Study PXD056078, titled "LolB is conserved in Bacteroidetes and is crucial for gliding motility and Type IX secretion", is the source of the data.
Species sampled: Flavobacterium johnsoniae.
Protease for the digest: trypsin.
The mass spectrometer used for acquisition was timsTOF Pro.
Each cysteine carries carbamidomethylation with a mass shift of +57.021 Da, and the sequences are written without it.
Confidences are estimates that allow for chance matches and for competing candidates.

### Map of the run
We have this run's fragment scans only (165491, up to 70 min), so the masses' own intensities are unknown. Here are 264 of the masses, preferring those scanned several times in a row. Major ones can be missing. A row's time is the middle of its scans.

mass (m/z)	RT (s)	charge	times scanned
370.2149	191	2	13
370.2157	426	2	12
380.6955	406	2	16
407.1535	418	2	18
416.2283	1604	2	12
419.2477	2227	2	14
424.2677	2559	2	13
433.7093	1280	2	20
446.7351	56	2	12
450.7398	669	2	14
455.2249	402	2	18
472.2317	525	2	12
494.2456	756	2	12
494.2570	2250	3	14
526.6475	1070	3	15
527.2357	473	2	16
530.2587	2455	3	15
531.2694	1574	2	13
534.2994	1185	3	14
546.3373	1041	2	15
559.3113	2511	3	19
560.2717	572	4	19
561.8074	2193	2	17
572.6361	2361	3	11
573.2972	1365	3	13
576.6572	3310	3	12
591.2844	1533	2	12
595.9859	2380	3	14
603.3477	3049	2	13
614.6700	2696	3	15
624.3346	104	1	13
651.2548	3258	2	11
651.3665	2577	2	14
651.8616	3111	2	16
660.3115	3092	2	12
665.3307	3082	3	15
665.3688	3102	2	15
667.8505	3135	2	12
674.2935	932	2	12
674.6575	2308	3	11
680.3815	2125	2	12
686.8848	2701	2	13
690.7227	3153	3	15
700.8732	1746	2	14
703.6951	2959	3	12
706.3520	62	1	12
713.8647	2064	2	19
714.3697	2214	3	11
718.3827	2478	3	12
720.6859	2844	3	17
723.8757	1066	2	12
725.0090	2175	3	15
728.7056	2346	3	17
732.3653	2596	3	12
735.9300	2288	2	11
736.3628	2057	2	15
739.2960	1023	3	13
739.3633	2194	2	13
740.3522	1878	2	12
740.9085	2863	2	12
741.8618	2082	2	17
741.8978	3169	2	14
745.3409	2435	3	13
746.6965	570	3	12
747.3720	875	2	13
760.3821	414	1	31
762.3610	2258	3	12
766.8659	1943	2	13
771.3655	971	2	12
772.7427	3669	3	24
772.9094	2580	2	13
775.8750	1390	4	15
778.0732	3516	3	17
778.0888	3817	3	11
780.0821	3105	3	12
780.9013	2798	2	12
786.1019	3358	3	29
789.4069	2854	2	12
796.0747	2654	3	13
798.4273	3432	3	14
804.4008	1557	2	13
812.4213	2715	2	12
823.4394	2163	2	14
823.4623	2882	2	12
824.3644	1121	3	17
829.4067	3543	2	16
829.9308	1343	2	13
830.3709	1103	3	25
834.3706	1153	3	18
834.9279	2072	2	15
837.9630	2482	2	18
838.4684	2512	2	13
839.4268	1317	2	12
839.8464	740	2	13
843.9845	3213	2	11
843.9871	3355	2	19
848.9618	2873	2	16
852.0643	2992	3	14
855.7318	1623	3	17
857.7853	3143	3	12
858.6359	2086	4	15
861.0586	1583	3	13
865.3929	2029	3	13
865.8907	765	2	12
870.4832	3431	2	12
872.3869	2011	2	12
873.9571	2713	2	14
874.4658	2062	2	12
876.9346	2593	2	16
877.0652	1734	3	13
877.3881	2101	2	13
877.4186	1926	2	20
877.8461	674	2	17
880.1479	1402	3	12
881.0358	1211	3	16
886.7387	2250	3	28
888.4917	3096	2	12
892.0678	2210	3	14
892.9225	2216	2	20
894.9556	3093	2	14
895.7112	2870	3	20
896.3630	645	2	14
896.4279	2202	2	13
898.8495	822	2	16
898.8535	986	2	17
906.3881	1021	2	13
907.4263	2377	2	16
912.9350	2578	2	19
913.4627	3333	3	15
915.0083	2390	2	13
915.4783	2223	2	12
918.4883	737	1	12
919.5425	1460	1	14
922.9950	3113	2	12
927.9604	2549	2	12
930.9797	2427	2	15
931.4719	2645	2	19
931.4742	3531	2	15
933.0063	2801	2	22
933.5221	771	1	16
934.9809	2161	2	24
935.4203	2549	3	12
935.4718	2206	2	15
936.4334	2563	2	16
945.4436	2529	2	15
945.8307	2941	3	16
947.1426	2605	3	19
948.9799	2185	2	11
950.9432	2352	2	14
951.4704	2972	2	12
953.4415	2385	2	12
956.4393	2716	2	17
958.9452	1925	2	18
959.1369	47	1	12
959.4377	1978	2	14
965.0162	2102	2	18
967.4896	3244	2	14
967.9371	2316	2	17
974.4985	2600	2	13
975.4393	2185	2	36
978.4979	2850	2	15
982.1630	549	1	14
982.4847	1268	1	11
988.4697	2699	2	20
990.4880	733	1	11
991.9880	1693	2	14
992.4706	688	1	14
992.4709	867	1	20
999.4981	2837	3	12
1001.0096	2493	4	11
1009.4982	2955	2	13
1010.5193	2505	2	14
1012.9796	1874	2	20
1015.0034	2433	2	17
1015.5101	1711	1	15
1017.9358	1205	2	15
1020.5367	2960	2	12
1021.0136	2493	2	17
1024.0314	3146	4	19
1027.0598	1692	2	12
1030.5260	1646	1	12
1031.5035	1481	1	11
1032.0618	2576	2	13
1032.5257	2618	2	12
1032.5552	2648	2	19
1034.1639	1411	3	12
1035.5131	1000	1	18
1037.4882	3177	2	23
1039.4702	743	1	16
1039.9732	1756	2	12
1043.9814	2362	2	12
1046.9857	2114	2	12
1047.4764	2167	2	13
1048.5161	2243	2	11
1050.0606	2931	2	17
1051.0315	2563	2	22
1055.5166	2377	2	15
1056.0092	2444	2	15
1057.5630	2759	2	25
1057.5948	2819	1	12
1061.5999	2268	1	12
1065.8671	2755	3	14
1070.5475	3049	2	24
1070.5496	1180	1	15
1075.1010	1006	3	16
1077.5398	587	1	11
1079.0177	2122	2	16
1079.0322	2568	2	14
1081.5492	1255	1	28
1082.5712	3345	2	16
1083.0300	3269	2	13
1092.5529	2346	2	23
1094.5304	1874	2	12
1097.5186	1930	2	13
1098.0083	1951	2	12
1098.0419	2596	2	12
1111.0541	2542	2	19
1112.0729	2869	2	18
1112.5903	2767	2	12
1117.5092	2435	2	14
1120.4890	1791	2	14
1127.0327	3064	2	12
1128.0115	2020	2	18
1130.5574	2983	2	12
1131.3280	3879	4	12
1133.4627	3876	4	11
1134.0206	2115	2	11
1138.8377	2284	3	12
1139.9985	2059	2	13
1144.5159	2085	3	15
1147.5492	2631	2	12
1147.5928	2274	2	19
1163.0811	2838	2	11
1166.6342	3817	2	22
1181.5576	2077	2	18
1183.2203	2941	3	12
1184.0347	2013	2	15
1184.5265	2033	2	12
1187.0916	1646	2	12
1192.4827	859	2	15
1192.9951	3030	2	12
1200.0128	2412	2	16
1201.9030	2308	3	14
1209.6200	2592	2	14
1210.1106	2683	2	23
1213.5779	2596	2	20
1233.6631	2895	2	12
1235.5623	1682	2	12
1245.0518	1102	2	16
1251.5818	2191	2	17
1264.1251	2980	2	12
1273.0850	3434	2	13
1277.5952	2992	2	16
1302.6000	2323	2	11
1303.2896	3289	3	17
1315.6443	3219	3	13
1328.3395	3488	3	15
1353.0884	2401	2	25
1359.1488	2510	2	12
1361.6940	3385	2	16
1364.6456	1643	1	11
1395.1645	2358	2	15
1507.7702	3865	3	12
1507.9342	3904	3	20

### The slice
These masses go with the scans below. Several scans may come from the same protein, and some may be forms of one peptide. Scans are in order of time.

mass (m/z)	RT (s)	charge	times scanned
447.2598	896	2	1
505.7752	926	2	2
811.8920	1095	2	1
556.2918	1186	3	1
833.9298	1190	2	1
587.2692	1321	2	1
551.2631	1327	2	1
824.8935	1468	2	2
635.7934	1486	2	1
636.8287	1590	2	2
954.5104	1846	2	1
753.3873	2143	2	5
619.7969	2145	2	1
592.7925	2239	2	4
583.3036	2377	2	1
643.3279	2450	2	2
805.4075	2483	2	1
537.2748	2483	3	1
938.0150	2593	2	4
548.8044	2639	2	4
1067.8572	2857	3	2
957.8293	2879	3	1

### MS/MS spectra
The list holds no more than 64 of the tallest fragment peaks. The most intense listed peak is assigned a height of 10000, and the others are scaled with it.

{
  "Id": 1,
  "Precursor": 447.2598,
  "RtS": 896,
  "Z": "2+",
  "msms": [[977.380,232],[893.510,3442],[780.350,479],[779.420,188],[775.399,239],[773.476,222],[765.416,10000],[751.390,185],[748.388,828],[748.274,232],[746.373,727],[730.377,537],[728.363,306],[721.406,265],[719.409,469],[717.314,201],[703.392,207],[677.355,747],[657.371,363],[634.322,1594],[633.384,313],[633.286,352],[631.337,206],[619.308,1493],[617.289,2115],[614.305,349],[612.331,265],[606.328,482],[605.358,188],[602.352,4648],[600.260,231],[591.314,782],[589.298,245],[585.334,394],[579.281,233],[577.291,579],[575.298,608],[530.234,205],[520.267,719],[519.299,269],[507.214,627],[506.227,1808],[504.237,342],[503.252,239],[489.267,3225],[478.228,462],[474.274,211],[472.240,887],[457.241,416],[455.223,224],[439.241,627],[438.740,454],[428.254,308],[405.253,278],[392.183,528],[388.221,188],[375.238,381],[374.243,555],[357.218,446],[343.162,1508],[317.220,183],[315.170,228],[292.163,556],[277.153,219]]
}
ID: KYIDNIK
Chance of being right: 0.99
Protein: TonB-linked outer membrane protein, SusC/RagA family (SAMN05444388_102529, A0A1M5JH18)
Labelled peaks: 374.243 -> y3; 489.267 -> y4; 602.352 -> y5; 765.416 -> y6; 292.163 -> b2; 405.253 -> b3; 520.267 -> b4; 634.322 -> b5; 357.218 -> y3-NH3; 472.240 -> y4-NH3; 585.334 -> y5-NH3; 748.388 -> y6-NH3; 388.221 -> b3-NH3; 503.252 -> b4-NH3; 617.289 -> b5-NH3; 730.377 -> b6-NH3; 606.328 -> a5; 438.740 -> parent-NH3 2+; 893.510 -> parent; 277.153 -> internal-YI; 343.162 -> internal-IDN; 392.183 -> internal-YID; 506.227 -> internal-YIDN

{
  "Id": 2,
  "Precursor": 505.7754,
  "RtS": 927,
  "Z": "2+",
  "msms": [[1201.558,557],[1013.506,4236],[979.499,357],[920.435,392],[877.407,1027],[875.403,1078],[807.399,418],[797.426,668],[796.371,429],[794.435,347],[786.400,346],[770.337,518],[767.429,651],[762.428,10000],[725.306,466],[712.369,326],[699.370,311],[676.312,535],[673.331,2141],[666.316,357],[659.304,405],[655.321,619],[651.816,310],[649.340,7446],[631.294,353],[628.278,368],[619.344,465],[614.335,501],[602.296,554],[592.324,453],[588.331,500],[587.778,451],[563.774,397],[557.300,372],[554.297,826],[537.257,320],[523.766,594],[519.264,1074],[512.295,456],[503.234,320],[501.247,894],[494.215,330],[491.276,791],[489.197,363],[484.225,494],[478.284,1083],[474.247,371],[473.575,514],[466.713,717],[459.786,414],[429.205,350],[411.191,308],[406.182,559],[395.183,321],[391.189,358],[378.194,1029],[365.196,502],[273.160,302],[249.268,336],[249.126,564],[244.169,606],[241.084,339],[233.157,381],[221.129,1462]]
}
ID: TFIGNPHPK
Chance of being right: 0.99
Protein: TonB-linked outer membrane protein, SusC/RagA family (SAMN05444388_102529, A0A1M5JH18)
Labelled peaks: 244.169 -> y2; 478.284 -> y4; 592.324 -> y5; 649.340 -> y6; 762.428 -> y7; 249.126 -> b2; 221.129 -> a2

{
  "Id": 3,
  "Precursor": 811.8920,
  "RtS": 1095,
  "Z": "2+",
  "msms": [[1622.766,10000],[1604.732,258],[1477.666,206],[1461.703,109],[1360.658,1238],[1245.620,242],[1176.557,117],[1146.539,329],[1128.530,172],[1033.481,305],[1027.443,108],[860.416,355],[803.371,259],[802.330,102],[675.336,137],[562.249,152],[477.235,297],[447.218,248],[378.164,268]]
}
ID: YVDVNGDGKIDANDK
Chance of being right: 0.90
Protein: TonB-linked outer membrane protein, SusC/RagA family (SAMN05444388_102529, A0A1M5JH18)
Labelled peaks: 447.218 -> y4; 562.249 -> y5; 675.336 -> y6; 1146.539 -> y11; 1245.620 -> y12; 1360.658 -> y13; 378.164 -> b3; 477.235 -> b4; 1176.557 -> b11; 1128.530 -> y11-H2O; 802.330 -> b8-H2O; 803.371 -> parent-NH3 2+; 1622.766 -> parent

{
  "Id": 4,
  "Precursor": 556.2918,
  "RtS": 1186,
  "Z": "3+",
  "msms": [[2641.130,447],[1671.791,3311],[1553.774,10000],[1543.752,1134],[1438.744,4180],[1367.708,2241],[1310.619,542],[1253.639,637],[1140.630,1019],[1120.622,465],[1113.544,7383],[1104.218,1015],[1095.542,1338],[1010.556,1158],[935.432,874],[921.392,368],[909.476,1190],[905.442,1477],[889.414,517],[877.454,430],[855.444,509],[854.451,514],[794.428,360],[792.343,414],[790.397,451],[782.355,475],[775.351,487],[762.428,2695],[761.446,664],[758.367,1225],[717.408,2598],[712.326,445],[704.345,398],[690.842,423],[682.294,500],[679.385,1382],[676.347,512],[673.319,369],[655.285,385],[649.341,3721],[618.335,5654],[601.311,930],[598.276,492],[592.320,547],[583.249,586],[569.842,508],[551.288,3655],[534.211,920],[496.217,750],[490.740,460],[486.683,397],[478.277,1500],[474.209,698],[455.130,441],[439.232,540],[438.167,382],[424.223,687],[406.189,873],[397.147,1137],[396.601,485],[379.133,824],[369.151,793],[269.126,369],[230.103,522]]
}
Compared with scan 2, this peptide measures about 656.32 Da heavier. The peaks in common include that scan's y4, y5, y6 and y7. Shifted by that mass: scan 2's b2 to 905.442 (b8 here).
ID: IDANDKTFIGNPHPK
Chance of being right: 0.99
Protein: TonB-linked outer membrane protein, SusC/RagA family (SAMN05444388_102529, A0A1M5JH18)
Labelled peaks: 478.277 -> y4; 592.320 -> y5; 649.341 -> y6; 762.428 -> y7; 1367.708 -> y12; 1438.744 -> y13; 1553.774 -> y14; 758.367 -> b7; 905.442 -> b8; 1120.622 -> y10-H2O; 618.335 -> y11-H2O 2+; 269.126 -> internal-GNP

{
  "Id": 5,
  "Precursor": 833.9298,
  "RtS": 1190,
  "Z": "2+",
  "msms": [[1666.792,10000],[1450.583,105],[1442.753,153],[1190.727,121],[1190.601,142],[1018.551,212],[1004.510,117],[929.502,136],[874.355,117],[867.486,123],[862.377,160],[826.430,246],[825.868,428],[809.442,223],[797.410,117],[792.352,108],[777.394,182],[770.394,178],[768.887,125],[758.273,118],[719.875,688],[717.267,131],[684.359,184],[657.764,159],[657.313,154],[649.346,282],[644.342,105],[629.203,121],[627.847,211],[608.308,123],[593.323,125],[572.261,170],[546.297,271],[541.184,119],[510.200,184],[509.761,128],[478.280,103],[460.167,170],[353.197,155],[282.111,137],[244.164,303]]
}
Relative to scan 2, the neutral mass is about 656.31 Da heavier. The peaks in common include that scan's y2, y4 and y6.
ID: IDANDKTFIGNPHPK
Chance of being right: 0.90
Protein: TonB-linked outer membrane protein, SusC/RagA family (SAMN05444388_102529, A0A1M5JH18)
Labelled peaks: 244.164 -> y2; 478.280 -> y4; 649.346 -> y6; 684.359 -> y12 2+; 719.875 -> y13 2+; 777.394 -> y14 2+; 657.313 -> b6; 509.761 -> b9 2+; 768.887 -> y14-NH3 2+

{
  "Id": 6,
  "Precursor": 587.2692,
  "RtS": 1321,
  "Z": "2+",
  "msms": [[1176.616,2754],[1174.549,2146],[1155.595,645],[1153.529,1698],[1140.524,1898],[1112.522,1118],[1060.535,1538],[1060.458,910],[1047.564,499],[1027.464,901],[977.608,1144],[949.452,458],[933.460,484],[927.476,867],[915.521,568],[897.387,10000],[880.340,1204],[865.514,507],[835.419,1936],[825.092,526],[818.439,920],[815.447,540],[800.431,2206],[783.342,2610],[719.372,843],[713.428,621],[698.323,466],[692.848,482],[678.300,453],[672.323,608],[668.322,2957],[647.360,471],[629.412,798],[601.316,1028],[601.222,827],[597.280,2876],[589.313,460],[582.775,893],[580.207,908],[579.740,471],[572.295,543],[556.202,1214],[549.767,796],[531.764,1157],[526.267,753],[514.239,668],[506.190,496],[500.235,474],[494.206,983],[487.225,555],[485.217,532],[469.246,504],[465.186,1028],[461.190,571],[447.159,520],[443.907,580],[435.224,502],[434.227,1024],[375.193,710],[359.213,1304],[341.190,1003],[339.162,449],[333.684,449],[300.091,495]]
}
ID: LYNDAYCVR
Chance of being right: 0.99
Protein: VCBS repeat-containing protein (Fjoh_0901, A5FLJ3)
Labelled peaks: 597.280 -> y4; 668.322 -> y5; 783.342 -> y6; 897.387 -> y7; 1060.458 -> y8; 494.206 -> internal-AYCV

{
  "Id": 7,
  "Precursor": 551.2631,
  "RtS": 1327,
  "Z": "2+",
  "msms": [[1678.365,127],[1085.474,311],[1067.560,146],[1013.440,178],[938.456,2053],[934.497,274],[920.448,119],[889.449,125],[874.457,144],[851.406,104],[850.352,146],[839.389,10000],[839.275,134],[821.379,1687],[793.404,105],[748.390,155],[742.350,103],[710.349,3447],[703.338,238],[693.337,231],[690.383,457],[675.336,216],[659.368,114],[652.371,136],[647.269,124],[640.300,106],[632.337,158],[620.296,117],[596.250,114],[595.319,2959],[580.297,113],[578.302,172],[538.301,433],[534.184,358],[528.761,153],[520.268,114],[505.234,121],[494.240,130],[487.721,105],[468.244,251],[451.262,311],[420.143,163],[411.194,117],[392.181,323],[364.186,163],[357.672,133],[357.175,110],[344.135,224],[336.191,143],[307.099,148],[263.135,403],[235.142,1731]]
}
ID: YVEDGSYLR
Chance of being right: 0.99
Protein: TonB-linked outer membrane protein, SusC/RagA family (SAMN05444388_102529, A0A1M5JH18)
Labelled peaks: 451.262 -> y3; 538.301 -> y4; 595.319 -> y5; 710.349 -> y6; 839.389 -> y7; 938.456 -> y8; 263.135 -> b2; 392.181 -> b3; 578.302 -> y5-NH3; 821.379 -> y7-H2O; 411.194 -> y7-H2O 2+; 920.448 -> y8-H2O; 235.142 -> a2; 364.186 -> a3

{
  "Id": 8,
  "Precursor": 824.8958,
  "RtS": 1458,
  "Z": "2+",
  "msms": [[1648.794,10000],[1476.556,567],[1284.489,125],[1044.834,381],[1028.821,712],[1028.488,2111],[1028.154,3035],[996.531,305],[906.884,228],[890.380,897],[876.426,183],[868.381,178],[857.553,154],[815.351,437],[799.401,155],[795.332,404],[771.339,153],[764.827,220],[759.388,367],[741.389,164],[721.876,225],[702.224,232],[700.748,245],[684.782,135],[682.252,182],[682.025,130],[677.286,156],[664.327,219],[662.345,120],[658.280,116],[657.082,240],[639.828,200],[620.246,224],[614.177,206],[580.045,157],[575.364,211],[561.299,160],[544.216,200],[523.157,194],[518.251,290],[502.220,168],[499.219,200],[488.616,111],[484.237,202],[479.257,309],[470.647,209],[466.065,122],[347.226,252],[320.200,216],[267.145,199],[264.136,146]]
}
ID: (-17.03)-QDVSSKFDPTTANQK
Chance of being right: 0.60
Protein: TonB-linked outer membrane protein, SusC/RagA family (SAMN05444388_102529, A0A1M5JH18), if the peptide is right
Labelled peaks: 561.299 -> y5; 662.345 -> y6; 759.388 -> y7; 890.380 -> b8; 741.389 -> y7-H2O

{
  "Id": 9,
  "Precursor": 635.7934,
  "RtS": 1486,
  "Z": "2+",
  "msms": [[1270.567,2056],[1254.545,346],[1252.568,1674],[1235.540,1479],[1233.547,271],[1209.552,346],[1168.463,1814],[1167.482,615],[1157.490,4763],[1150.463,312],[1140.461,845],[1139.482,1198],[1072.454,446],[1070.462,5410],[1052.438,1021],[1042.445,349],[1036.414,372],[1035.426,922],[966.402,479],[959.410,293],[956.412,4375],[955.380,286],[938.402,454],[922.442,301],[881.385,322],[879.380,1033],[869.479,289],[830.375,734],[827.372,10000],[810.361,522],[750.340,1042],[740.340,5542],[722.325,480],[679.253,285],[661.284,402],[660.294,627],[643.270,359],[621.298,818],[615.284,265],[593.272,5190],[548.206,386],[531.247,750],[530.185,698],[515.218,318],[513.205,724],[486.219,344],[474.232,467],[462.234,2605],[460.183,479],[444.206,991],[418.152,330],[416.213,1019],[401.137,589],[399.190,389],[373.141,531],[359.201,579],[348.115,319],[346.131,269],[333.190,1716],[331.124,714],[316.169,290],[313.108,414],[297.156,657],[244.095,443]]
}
ID: LSNESFMEGTR
Chance of being right: 0.99
Protein: TonB-linked outer membrane protein, SusC/RagA family (SAMN05444388_102529, A0A1M5JH18)
Labelled peaks: 333.190 -> y3; 462.234 -> y4; 593.272 -> y5; 740.340 -> y6; 827.372 -> y7; 956.412 -> y8; 1070.462 -> y9; 1157.490 -> y10; 444.206 -> b4; 531.247 -> b5; 938.402 -> b8; 722.325 -> y6-H2O; 810.361 -> y7-NH3; 1052.438 -> y9-H2O; 1139.482 -> y10-H2O; 1140.461 -> y10-NH3; 297.156 -> b3-H2O; 660.294 -> b6-H2O; 661.284 -> b6-NH3; 416.213 -> a4; 1270.567 -> parent; 244.095 -> internal-NE; 331.124 -> internal-SNE
Likely interfering peptide: DNYEEFDPSR, charge 2, m/z 636.26; its peaks: 474.232 -> y4; 621.298 -> y5; 750.340 -> y6; 879.380 -> y7; 1042.445 -> y8

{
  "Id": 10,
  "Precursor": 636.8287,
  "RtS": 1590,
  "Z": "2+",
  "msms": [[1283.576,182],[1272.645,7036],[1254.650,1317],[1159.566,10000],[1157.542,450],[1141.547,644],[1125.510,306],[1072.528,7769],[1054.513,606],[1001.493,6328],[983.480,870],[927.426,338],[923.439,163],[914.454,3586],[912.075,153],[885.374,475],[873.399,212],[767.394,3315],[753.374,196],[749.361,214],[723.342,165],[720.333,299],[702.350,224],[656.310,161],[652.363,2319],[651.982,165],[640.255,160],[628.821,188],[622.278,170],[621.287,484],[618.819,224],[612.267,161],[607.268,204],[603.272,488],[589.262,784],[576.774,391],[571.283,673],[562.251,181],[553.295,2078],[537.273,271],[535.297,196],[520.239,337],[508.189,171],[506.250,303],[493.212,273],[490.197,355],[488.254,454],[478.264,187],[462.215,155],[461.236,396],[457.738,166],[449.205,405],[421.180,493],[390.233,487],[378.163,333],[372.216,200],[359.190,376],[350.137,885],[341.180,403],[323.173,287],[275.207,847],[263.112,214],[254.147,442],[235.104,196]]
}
ID: LSASFDVYDKK
Chance of being right: 0.99
Protein: TonB-linked outer membrane protein, SusC/RagA family (SAMN05444388_102529, A0A1M5JH18)
Labelled peaks: 275.207 -> y2; 390.233 -> y3; 553.295 -> y4; 652.363 -> y5; 767.394 -> y6; 914.454 -> y7; 457.738 -> y7 2+; 1001.493 -> y8; 1072.528 -> y9; 1159.566 -> y10; 359.190 -> b4; 621.287 -> b6; 983.480 -> y8-H2O; 1054.513 -> y9-H2O; 1141.547 -> y10-H2O; 571.283 -> y10-H2O 2+; 254.147 -> b3-H2O; 341.180 -> b4-H2O; 488.254 -> b5-H2O; 603.272 -> b6-H2O; 702.350 -> b7-H2O; 1272.645 -> parent; 378.163 -> internal-DVY; 449.205 -> internal-SFDV

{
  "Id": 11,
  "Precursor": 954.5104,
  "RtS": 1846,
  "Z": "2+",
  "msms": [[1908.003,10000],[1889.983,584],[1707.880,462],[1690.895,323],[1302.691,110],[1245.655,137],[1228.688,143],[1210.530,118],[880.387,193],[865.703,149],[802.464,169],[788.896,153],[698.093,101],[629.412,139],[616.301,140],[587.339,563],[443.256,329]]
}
ID: TVLEYGSNELSKPETLK
Chance of being right: 0.90
Protein: VCBS repeat-containing protein (Fjoh_0901, A5FLJ3)
Labelled peaks: 587.339 -> y5; 802.464 -> y7; 1245.655 -> y11; 1302.691 -> y12; 1707.880 -> y15; 443.256 -> b4; 788.896 -> y14-H2O 2+; 1908.003 -> parent

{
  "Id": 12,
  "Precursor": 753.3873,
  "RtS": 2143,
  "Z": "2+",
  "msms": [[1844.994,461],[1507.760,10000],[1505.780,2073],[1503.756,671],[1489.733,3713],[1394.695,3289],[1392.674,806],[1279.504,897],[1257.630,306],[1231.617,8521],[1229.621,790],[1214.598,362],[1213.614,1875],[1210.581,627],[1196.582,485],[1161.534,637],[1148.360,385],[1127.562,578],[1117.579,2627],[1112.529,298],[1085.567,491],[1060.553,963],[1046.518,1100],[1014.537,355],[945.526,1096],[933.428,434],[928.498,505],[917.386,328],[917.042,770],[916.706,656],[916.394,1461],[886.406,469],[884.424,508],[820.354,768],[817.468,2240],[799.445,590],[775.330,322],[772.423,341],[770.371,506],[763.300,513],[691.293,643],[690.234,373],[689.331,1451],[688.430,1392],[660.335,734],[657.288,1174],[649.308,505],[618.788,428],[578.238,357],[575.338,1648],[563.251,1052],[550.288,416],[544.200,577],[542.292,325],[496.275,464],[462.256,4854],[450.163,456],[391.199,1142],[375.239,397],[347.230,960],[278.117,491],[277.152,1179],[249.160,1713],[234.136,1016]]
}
ID: LYGSAQNLYTFTK
Chance of being right: 0.90
Protein: TonB-linked outer membrane protein, SusC/RagA family (SAMN05444388_102529, A0A1M5JH18)
Labelled peaks: 496.275 -> y4; 772.423 -> y6; 1014.537 -> y8; 1085.567 -> y9; 1229.621 -> y11; 1392.674 -> y12; 277.152 -> b2; 249.160 -> a2

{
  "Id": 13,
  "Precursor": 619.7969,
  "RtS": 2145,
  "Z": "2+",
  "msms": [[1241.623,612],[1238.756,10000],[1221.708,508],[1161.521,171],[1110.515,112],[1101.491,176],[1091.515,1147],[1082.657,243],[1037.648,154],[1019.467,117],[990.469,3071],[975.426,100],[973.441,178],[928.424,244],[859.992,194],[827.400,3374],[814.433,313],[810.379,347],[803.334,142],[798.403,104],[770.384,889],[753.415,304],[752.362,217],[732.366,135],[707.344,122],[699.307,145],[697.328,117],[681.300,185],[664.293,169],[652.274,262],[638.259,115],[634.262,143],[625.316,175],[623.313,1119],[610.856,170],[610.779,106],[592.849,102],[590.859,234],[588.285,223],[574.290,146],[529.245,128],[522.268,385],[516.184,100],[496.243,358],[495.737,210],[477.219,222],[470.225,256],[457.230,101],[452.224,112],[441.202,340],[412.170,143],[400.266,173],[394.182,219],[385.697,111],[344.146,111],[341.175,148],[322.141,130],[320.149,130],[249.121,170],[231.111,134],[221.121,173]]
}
ID: FTYGFTNNFK
Chance of being right: 0.99
Protein: TonB-linked outer membrane protein, SusC/RagA family (SAMN05444388_102529, A0A1M5JH18)
Labelled peaks: 522.268 -> y4; 623.313 -> y5; 770.384 -> y6; 385.697 -> y6 2+; 827.400 -> y7; 990.469 -> y8; 495.737 -> y8 2+; 1091.515 -> y9; 249.121 -> b2; 752.362 -> y6-H2O; 810.379 -> y7-NH3; 973.441 -> y8-NH3; 231.111 -> b2-H2O; 394.182 -> b3-H2O; 699.307 -> b6-H2O; 322.141 -> internal-TYG

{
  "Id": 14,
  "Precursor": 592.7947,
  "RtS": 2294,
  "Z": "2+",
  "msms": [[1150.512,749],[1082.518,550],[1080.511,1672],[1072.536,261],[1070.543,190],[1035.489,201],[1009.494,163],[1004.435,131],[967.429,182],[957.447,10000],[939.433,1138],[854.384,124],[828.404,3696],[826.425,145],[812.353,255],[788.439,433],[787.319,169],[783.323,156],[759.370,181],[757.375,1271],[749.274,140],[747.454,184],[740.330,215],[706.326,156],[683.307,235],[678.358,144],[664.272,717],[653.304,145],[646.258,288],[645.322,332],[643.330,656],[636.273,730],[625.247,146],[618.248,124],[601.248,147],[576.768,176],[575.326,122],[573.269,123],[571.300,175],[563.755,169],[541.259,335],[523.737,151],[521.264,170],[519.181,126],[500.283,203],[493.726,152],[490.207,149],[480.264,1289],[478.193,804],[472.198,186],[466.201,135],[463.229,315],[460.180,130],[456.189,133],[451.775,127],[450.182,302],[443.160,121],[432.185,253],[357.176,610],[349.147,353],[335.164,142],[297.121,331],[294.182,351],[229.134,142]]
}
ID: NIEANYWFK
Chance of being right: 0.99
Protein: Putative tail fiber protein gp53-like C-terminal domain-containing protein (Fjoh_2057, A5FI81)
Labelled peaks: 294.182 -> y2; 480.264 -> y3; 643.330 -> y4; 757.375 -> y5; 828.404 -> y6; 957.447 -> y7; 1070.543 -> y8; 357.176 -> b3; 463.229 -> y3-NH3; 740.330 -> y5-NH3; 939.433 -> y7-H2O; 478.193 -> internal-EANY

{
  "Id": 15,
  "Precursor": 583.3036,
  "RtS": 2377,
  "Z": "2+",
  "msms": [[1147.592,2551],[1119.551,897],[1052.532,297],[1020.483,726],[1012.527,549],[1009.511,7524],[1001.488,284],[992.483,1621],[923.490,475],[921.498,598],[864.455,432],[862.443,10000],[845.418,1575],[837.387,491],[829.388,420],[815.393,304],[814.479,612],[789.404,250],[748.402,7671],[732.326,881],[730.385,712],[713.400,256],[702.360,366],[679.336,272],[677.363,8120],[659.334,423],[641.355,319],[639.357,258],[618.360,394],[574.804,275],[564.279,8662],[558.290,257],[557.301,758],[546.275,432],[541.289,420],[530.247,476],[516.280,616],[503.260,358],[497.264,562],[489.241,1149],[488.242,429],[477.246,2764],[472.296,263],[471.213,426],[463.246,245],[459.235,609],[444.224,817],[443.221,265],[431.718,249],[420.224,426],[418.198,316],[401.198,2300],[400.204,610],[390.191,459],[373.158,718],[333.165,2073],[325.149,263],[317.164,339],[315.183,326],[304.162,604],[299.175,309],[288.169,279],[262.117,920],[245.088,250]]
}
ID: GVFNAISGSWK
Chance of being right: 0.99
Protein: TonB-linked outer membrane protein, SusC/RagA family (SAMN05444388_102529, A0A1M5JH18)
Labelled peaks: 420.224 -> y3; 477.246 -> y4; 564.279 -> y5; 677.363 -> y6; 748.402 -> y7; 862.443 -> y8; 1009.511 -> y9; 304.162 -> b3; 489.241 -> b5; 315.183 -> y2-H2O; 459.235 -> y4-H2O; 730.385 -> y7-H2O; 845.418 -> y8-NH3; 992.483 -> y9-NH3; 1001.488 -> b10-H2O; 262.117 -> internal-FN

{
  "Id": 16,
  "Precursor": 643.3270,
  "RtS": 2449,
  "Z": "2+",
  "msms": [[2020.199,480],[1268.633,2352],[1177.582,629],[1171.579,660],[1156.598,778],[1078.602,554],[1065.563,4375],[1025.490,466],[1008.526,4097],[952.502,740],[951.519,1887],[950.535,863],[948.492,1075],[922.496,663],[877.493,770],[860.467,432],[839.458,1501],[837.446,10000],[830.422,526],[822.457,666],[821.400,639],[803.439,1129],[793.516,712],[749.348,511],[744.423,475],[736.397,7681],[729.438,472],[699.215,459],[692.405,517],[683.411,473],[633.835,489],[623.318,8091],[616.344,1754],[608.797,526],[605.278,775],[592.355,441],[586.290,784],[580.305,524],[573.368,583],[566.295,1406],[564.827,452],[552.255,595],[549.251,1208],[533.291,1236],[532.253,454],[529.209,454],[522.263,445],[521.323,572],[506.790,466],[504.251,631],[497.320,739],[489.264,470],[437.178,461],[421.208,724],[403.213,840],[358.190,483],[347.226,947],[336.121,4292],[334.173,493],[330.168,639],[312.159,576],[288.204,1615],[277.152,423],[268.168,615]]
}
ID: GYDITLGYDLR
Chance of being right: 0.99
Protein: TonB-linked outer membrane protein, SusC/RagA family (SAMN05444388_102529, A0A1M5JH18)
Labelled peaks: 288.204 -> y2; 566.295 -> y4; 623.318 -> y5; 312.159 -> y5 2+; 736.397 -> y6; 837.446 -> y7; 950.535 -> y8; 1065.563 -> y9; 336.121 -> b3; 330.168 -> internal-DIT

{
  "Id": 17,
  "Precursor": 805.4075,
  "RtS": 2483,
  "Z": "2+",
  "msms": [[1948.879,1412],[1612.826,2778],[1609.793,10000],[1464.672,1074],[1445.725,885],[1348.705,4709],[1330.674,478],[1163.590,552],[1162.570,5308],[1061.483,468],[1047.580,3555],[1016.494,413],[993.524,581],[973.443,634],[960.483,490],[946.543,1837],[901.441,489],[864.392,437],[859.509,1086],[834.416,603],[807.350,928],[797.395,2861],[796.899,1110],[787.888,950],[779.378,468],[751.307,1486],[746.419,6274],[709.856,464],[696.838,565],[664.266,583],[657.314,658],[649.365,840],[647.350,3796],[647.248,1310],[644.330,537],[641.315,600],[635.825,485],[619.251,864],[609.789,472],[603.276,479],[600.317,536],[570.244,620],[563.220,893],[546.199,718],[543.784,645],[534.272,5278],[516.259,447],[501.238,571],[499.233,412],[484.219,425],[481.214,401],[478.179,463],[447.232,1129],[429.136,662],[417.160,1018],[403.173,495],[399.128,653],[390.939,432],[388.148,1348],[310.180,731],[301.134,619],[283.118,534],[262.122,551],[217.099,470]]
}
ID: FNWDTSLVISHYK
Chance of being right: 0.99
Protein: TonB-linked outer membrane protein, SusC/RagA family (SAMN05444388_102529, A0A1M5JH18)
Labelled peaks: 310.180 -> y2; 447.232 -> y3; 534.272 -> y4; 647.350 -> y5; 746.419 -> y6; 859.509 -> y7; 946.543 -> y8; 1047.580 -> y9; 1348.705 -> y11; 262.122 -> b2; 563.220 -> b4; 664.266 -> b5; 751.307 -> b6; 864.392 -> b7; 1163.590 -> b10; 516.259 -> y4-H2O; 1330.674 -> y11-H2O; 1445.725 -> y12-NH3; 546.199 -> b4-NH3; 647.248 -> b5-NH3; 796.899 -> parent-NH3 2+

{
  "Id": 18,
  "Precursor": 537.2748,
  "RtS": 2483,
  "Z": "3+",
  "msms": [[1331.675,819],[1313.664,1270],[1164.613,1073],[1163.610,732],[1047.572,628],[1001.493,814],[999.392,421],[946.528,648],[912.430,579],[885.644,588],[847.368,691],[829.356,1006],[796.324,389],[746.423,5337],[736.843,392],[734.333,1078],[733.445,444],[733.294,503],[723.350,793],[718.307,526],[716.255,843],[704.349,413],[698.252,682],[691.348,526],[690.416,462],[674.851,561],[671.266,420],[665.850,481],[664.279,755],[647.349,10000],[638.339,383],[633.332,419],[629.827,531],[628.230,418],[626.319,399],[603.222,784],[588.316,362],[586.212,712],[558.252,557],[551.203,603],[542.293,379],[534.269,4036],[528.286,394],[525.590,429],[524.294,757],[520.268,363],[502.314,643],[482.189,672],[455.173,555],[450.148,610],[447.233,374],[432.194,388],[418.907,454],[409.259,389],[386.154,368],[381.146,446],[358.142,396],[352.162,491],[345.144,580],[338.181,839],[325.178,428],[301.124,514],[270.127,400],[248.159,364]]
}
The same neutral mass as scan 17, in a different charge state and at about the same time. Recurring here: that scan's b5, y3, y4, y5, y6, y8 and y9.
ID: FNWDTSLVISHYK
Chance of being right: 0.99
Protein: TonB-linked outer membrane protein, SusC/RagA family (SAMN05444388_102529, A0A1M5JH18)
Labelled peaks: 447.233 -> y3; 534.269 -> y4; 647.349 -> y5; 746.423 -> y6; 946.528 -> y8; 1047.572 -> y9; 524.294 -> y9 2+; 674.851 -> y11 2+; 664.279 -> b5; 1331.675 -> y11-NH3; 665.850 -> y11-H2O 2+; 733.294 -> b6-H2O; 847.368 -> b7-NH3; 723.350 -> b12-H2O 2+; 338.181 -> internal-ISH

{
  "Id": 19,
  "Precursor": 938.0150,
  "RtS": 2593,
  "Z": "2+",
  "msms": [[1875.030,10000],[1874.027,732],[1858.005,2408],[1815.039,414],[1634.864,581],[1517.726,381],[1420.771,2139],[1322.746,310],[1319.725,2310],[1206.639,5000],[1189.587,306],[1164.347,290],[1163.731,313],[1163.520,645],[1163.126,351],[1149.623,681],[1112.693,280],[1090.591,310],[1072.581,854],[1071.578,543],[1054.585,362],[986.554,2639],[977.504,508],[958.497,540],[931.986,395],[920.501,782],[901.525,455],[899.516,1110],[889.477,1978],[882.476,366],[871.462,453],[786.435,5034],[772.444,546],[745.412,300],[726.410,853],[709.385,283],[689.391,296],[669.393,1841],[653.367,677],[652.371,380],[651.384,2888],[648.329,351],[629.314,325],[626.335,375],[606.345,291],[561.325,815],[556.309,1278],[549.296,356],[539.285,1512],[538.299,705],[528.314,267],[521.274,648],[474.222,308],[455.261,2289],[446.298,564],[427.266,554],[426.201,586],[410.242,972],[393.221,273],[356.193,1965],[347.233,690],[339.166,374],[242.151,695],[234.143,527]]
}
ID: IQNVTLGYSLPQDVISK
Chance of being right: 0.98
Protein: TonB-linked outer membrane protein, SusC/RagA family (SAMN05444388_102529, A0A1M5JH18)
Labelled peaks: 234.143 -> y2; 347.233 -> y3; 446.298 -> y4; 561.325 -> y5; 689.391 -> y6; 786.435 -> y7; 899.516 -> y8; 986.554 -> y9; 1149.623 -> y10; 1206.639 -> y11; 1319.725 -> y12; 1420.771 -> y13; 242.151 -> b2; 356.193 -> b3; 455.261 -> b4; 556.309 -> b5; 669.393 -> b6; 726.410 -> b7; 889.477 -> b8; 339.166 -> b3-NH3; 538.299 -> b5-H2O; 539.285 -> b5-NH3; 651.384 -> b6-H2O; 652.371 -> b6-NH3; 709.385 -> b7-NH3; 871.462 -> b8-H2O; 958.497 -> b9-H2O; 1071.578 -> b10-H2O; 1072.581 -> b10-NH3; 427.266 -> a4; 528.314 -> a5; 1875.030 -> parent

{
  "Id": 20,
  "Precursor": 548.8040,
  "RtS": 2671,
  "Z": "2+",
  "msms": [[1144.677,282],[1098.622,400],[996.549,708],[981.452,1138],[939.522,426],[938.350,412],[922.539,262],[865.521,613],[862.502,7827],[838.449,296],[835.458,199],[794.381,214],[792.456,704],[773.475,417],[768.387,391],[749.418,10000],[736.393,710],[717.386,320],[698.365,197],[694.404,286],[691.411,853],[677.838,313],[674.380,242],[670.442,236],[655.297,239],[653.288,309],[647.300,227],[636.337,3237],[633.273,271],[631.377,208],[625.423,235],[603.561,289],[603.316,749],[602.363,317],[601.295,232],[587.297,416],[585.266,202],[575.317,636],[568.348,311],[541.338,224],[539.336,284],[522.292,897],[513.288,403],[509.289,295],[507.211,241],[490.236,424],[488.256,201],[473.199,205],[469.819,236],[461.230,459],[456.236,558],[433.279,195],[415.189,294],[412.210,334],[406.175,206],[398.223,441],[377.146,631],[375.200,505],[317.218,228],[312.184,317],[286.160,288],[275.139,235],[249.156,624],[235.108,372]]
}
ID: AYIINDFLK
Chance of being right: 0.99
Protein: VCBS repeat-containing protein (Fjoh_0901, A5FLJ3)
Labelled peaks: 522.292 -> y4; 636.337 -> y5; 749.418 -> y6; 862.502 -> y7; 513.288 -> y8 2+; 235.108 -> b2; 575.317 -> b5; 377.146 -> internal-NDF

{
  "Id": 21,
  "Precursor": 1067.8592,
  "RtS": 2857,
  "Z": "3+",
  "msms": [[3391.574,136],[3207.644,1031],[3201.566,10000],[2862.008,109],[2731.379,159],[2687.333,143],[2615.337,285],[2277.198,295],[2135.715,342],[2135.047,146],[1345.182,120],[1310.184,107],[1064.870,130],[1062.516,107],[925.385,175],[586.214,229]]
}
ID: YSGYDPEIGSFNQNVLLSGIDNGRYPVAR
Chance of being right: 0.60
Protein: TonB-linked outer membrane protein, SusC/RagA family (SAMN05444388_102529, A0A1M5JH18), if the peptide is right
Labelled peaks: 2277.198 -> y21; 2731.379 -> y25; 586.214 -> b5; 925.385 -> b8; 3201.566 -> parent

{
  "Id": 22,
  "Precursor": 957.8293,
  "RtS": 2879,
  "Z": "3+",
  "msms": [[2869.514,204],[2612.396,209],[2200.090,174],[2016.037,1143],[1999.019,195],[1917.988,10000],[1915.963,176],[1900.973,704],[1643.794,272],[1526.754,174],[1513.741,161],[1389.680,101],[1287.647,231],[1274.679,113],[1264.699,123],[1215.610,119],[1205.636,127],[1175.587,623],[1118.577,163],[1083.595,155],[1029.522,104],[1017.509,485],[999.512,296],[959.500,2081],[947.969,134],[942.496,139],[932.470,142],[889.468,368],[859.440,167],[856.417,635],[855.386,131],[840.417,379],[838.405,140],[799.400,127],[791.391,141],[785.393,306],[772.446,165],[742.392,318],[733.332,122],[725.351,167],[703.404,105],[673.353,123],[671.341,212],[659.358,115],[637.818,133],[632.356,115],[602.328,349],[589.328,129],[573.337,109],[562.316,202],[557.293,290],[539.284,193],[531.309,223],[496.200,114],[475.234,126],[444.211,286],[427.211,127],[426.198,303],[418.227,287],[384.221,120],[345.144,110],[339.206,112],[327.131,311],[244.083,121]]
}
ID: DQTVLNNAPLQFGQAVGTGAGETALGDVK
Chance of being right: 0.99
Protein: TonB-linked outer membrane protein, SusC/RagA family (SAMN05444388_102529, A0A1M5JH18)
Labelled peaks: 418.227 -> y4; 531.309 -> y5; 703.404 -> y7; 889.468 -> y9; 1017.509 -> y11; 1118.577 -> y12; 1175.587 -> y13; 1274.679 -> y14; 673.353 -> y15 2+; 2016.037 -> y21; 345.144 -> b3; 444.211 -> b4; 557.293 -> b5; 671.341 -> b6; 785.393 -> b7; 856.417 -> b8; 1526.754 -> b14; 942.496 -> y10-H2O; 999.512 -> y11-H2O; 1513.741 -> y17-NH3; 1900.973 -> y20-H2O; 1999.019 -> y21-NH3; 1205.636 -> y25-H2O 2+; 327.131 -> b3-H2O; 426.198 -> b4-H2O; 539.284 -> b5-H2O; 838.405 -> b8-H2O; 339.206 -> internal-PLQ

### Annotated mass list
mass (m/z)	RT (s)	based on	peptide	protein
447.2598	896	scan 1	KYIDNIK	TonB-linked outer membrane protein, SusC/RagA family (A0A1M5JH18)
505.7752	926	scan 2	TFIGNPHPK	TonB-linked outer membrane protein, SusC/RagA family (A0A1M5JH18)
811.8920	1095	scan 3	YVDVNGDGKIDANDK	TonB-linked outer membrane protein, SusC/RagA family (A0A1M5JH18)
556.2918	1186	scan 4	IDANDKTFIGNPHPK	TonB-linked outer membrane protein, SusC/RagA family (A0A1M5JH18)
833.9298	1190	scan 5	IDANDKTFIGNPHPK	TonB-linked outer membrane protein, SusC/RagA family (A0A1M5JH18)
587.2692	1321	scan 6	LYNDAYCVR	VCBS repeat-containing protein (A5FLJ3)
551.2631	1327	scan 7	YVEDGSYLR	TonB-linked outer membrane protein, SusC/RagA family (A0A1M5JH18)
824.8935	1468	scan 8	(-17.03)-QDVSSKFDPTTANQK (uncertain)	TonB-linked outer membrane protein, SusC/RagA family (A0A1M5JH18), if the peptide is right
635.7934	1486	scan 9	LSNESFMEGTR	TonB-linked outer membrane protein, SusC/RagA family (A0A1M5JH18)
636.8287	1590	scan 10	LSASFDVYDKK	TonB-linked outer membrane protein, SusC/RagA family (A0A1M5JH18)
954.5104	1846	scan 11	TVLEYGSNELSKPETLK	VCBS repeat-containing protein (A5FLJ3)
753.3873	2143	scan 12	LYGSAQNLYTFTK	TonB-linked outer membrane protein, SusC/RagA family (A0A1M5JH18)
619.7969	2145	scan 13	FTYGFTNNFK	TonB-linked outer membrane protein, SusC/RagA family (A0A1M5JH18)
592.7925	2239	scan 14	NIEANYWFK	Putative tail fiber protein gp53-like C-terminal domain-containing protein (A5FI81)
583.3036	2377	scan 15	GVFNAISGSWK	TonB-linked outer membrane protein, SusC/RagA family (A0A1M5JH18)
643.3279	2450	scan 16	GYDITLGYDLR	TonB-linked outer membrane protein, SusC/RagA family (A0A1M5JH18)
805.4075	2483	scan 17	FNWDTSLVISHYK	TonB-linked outer membrane protein, SusC/RagA family (A0A1M5JH18)
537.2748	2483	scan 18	FNWDTSLVISHYK	TonB-linked outer membrane protein, SusC/RagA family (A0A1M5JH18)
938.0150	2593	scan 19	IQNVTLGYSLPQDVISK	TonB-linked outer membrane protein, SusC/RagA family (A0A1M5JH18)
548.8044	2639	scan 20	AYIINDFLK	VCBS repeat-containing protein (A5FLJ3)
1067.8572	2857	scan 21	YSGYDPEIGSFNQNVLLSGIDNGRYPVAR (uncertain)	TonB-linked outer membrane protein, SusC/RagA family (A0A1M5JH18), if the peptide is right
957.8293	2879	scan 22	DQTVLNNAPLQFGQAVGTGAGETALGDVK	TonB-linked outer membrane protein, SusC/RagA family (A0A1M5JH18)

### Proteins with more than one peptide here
- Scans 1, 2, 3, 4, 5, 7, 9, 10, 12, 13, 15, 16, 17, 18, 19 and 22: 14 peptides of TonB-linked outer membrane protein, SusC/RagA family (SAMN05444388_102529, A0A1M5JH18). These scans cover residues 626-654, 718-728, 766-776, 781-793, 842-904, 975-1000 and 1008-1020 of its 1059 residues. Scans 8 and 21 may belong here too.
- Scans 6, 11 and 20: 3 peptides of VCBS repeat-containing protein (Fjoh_0901, A5FLJ3). These scans cover residues 23-31, 60-76 and 143-151 of its 347 residues.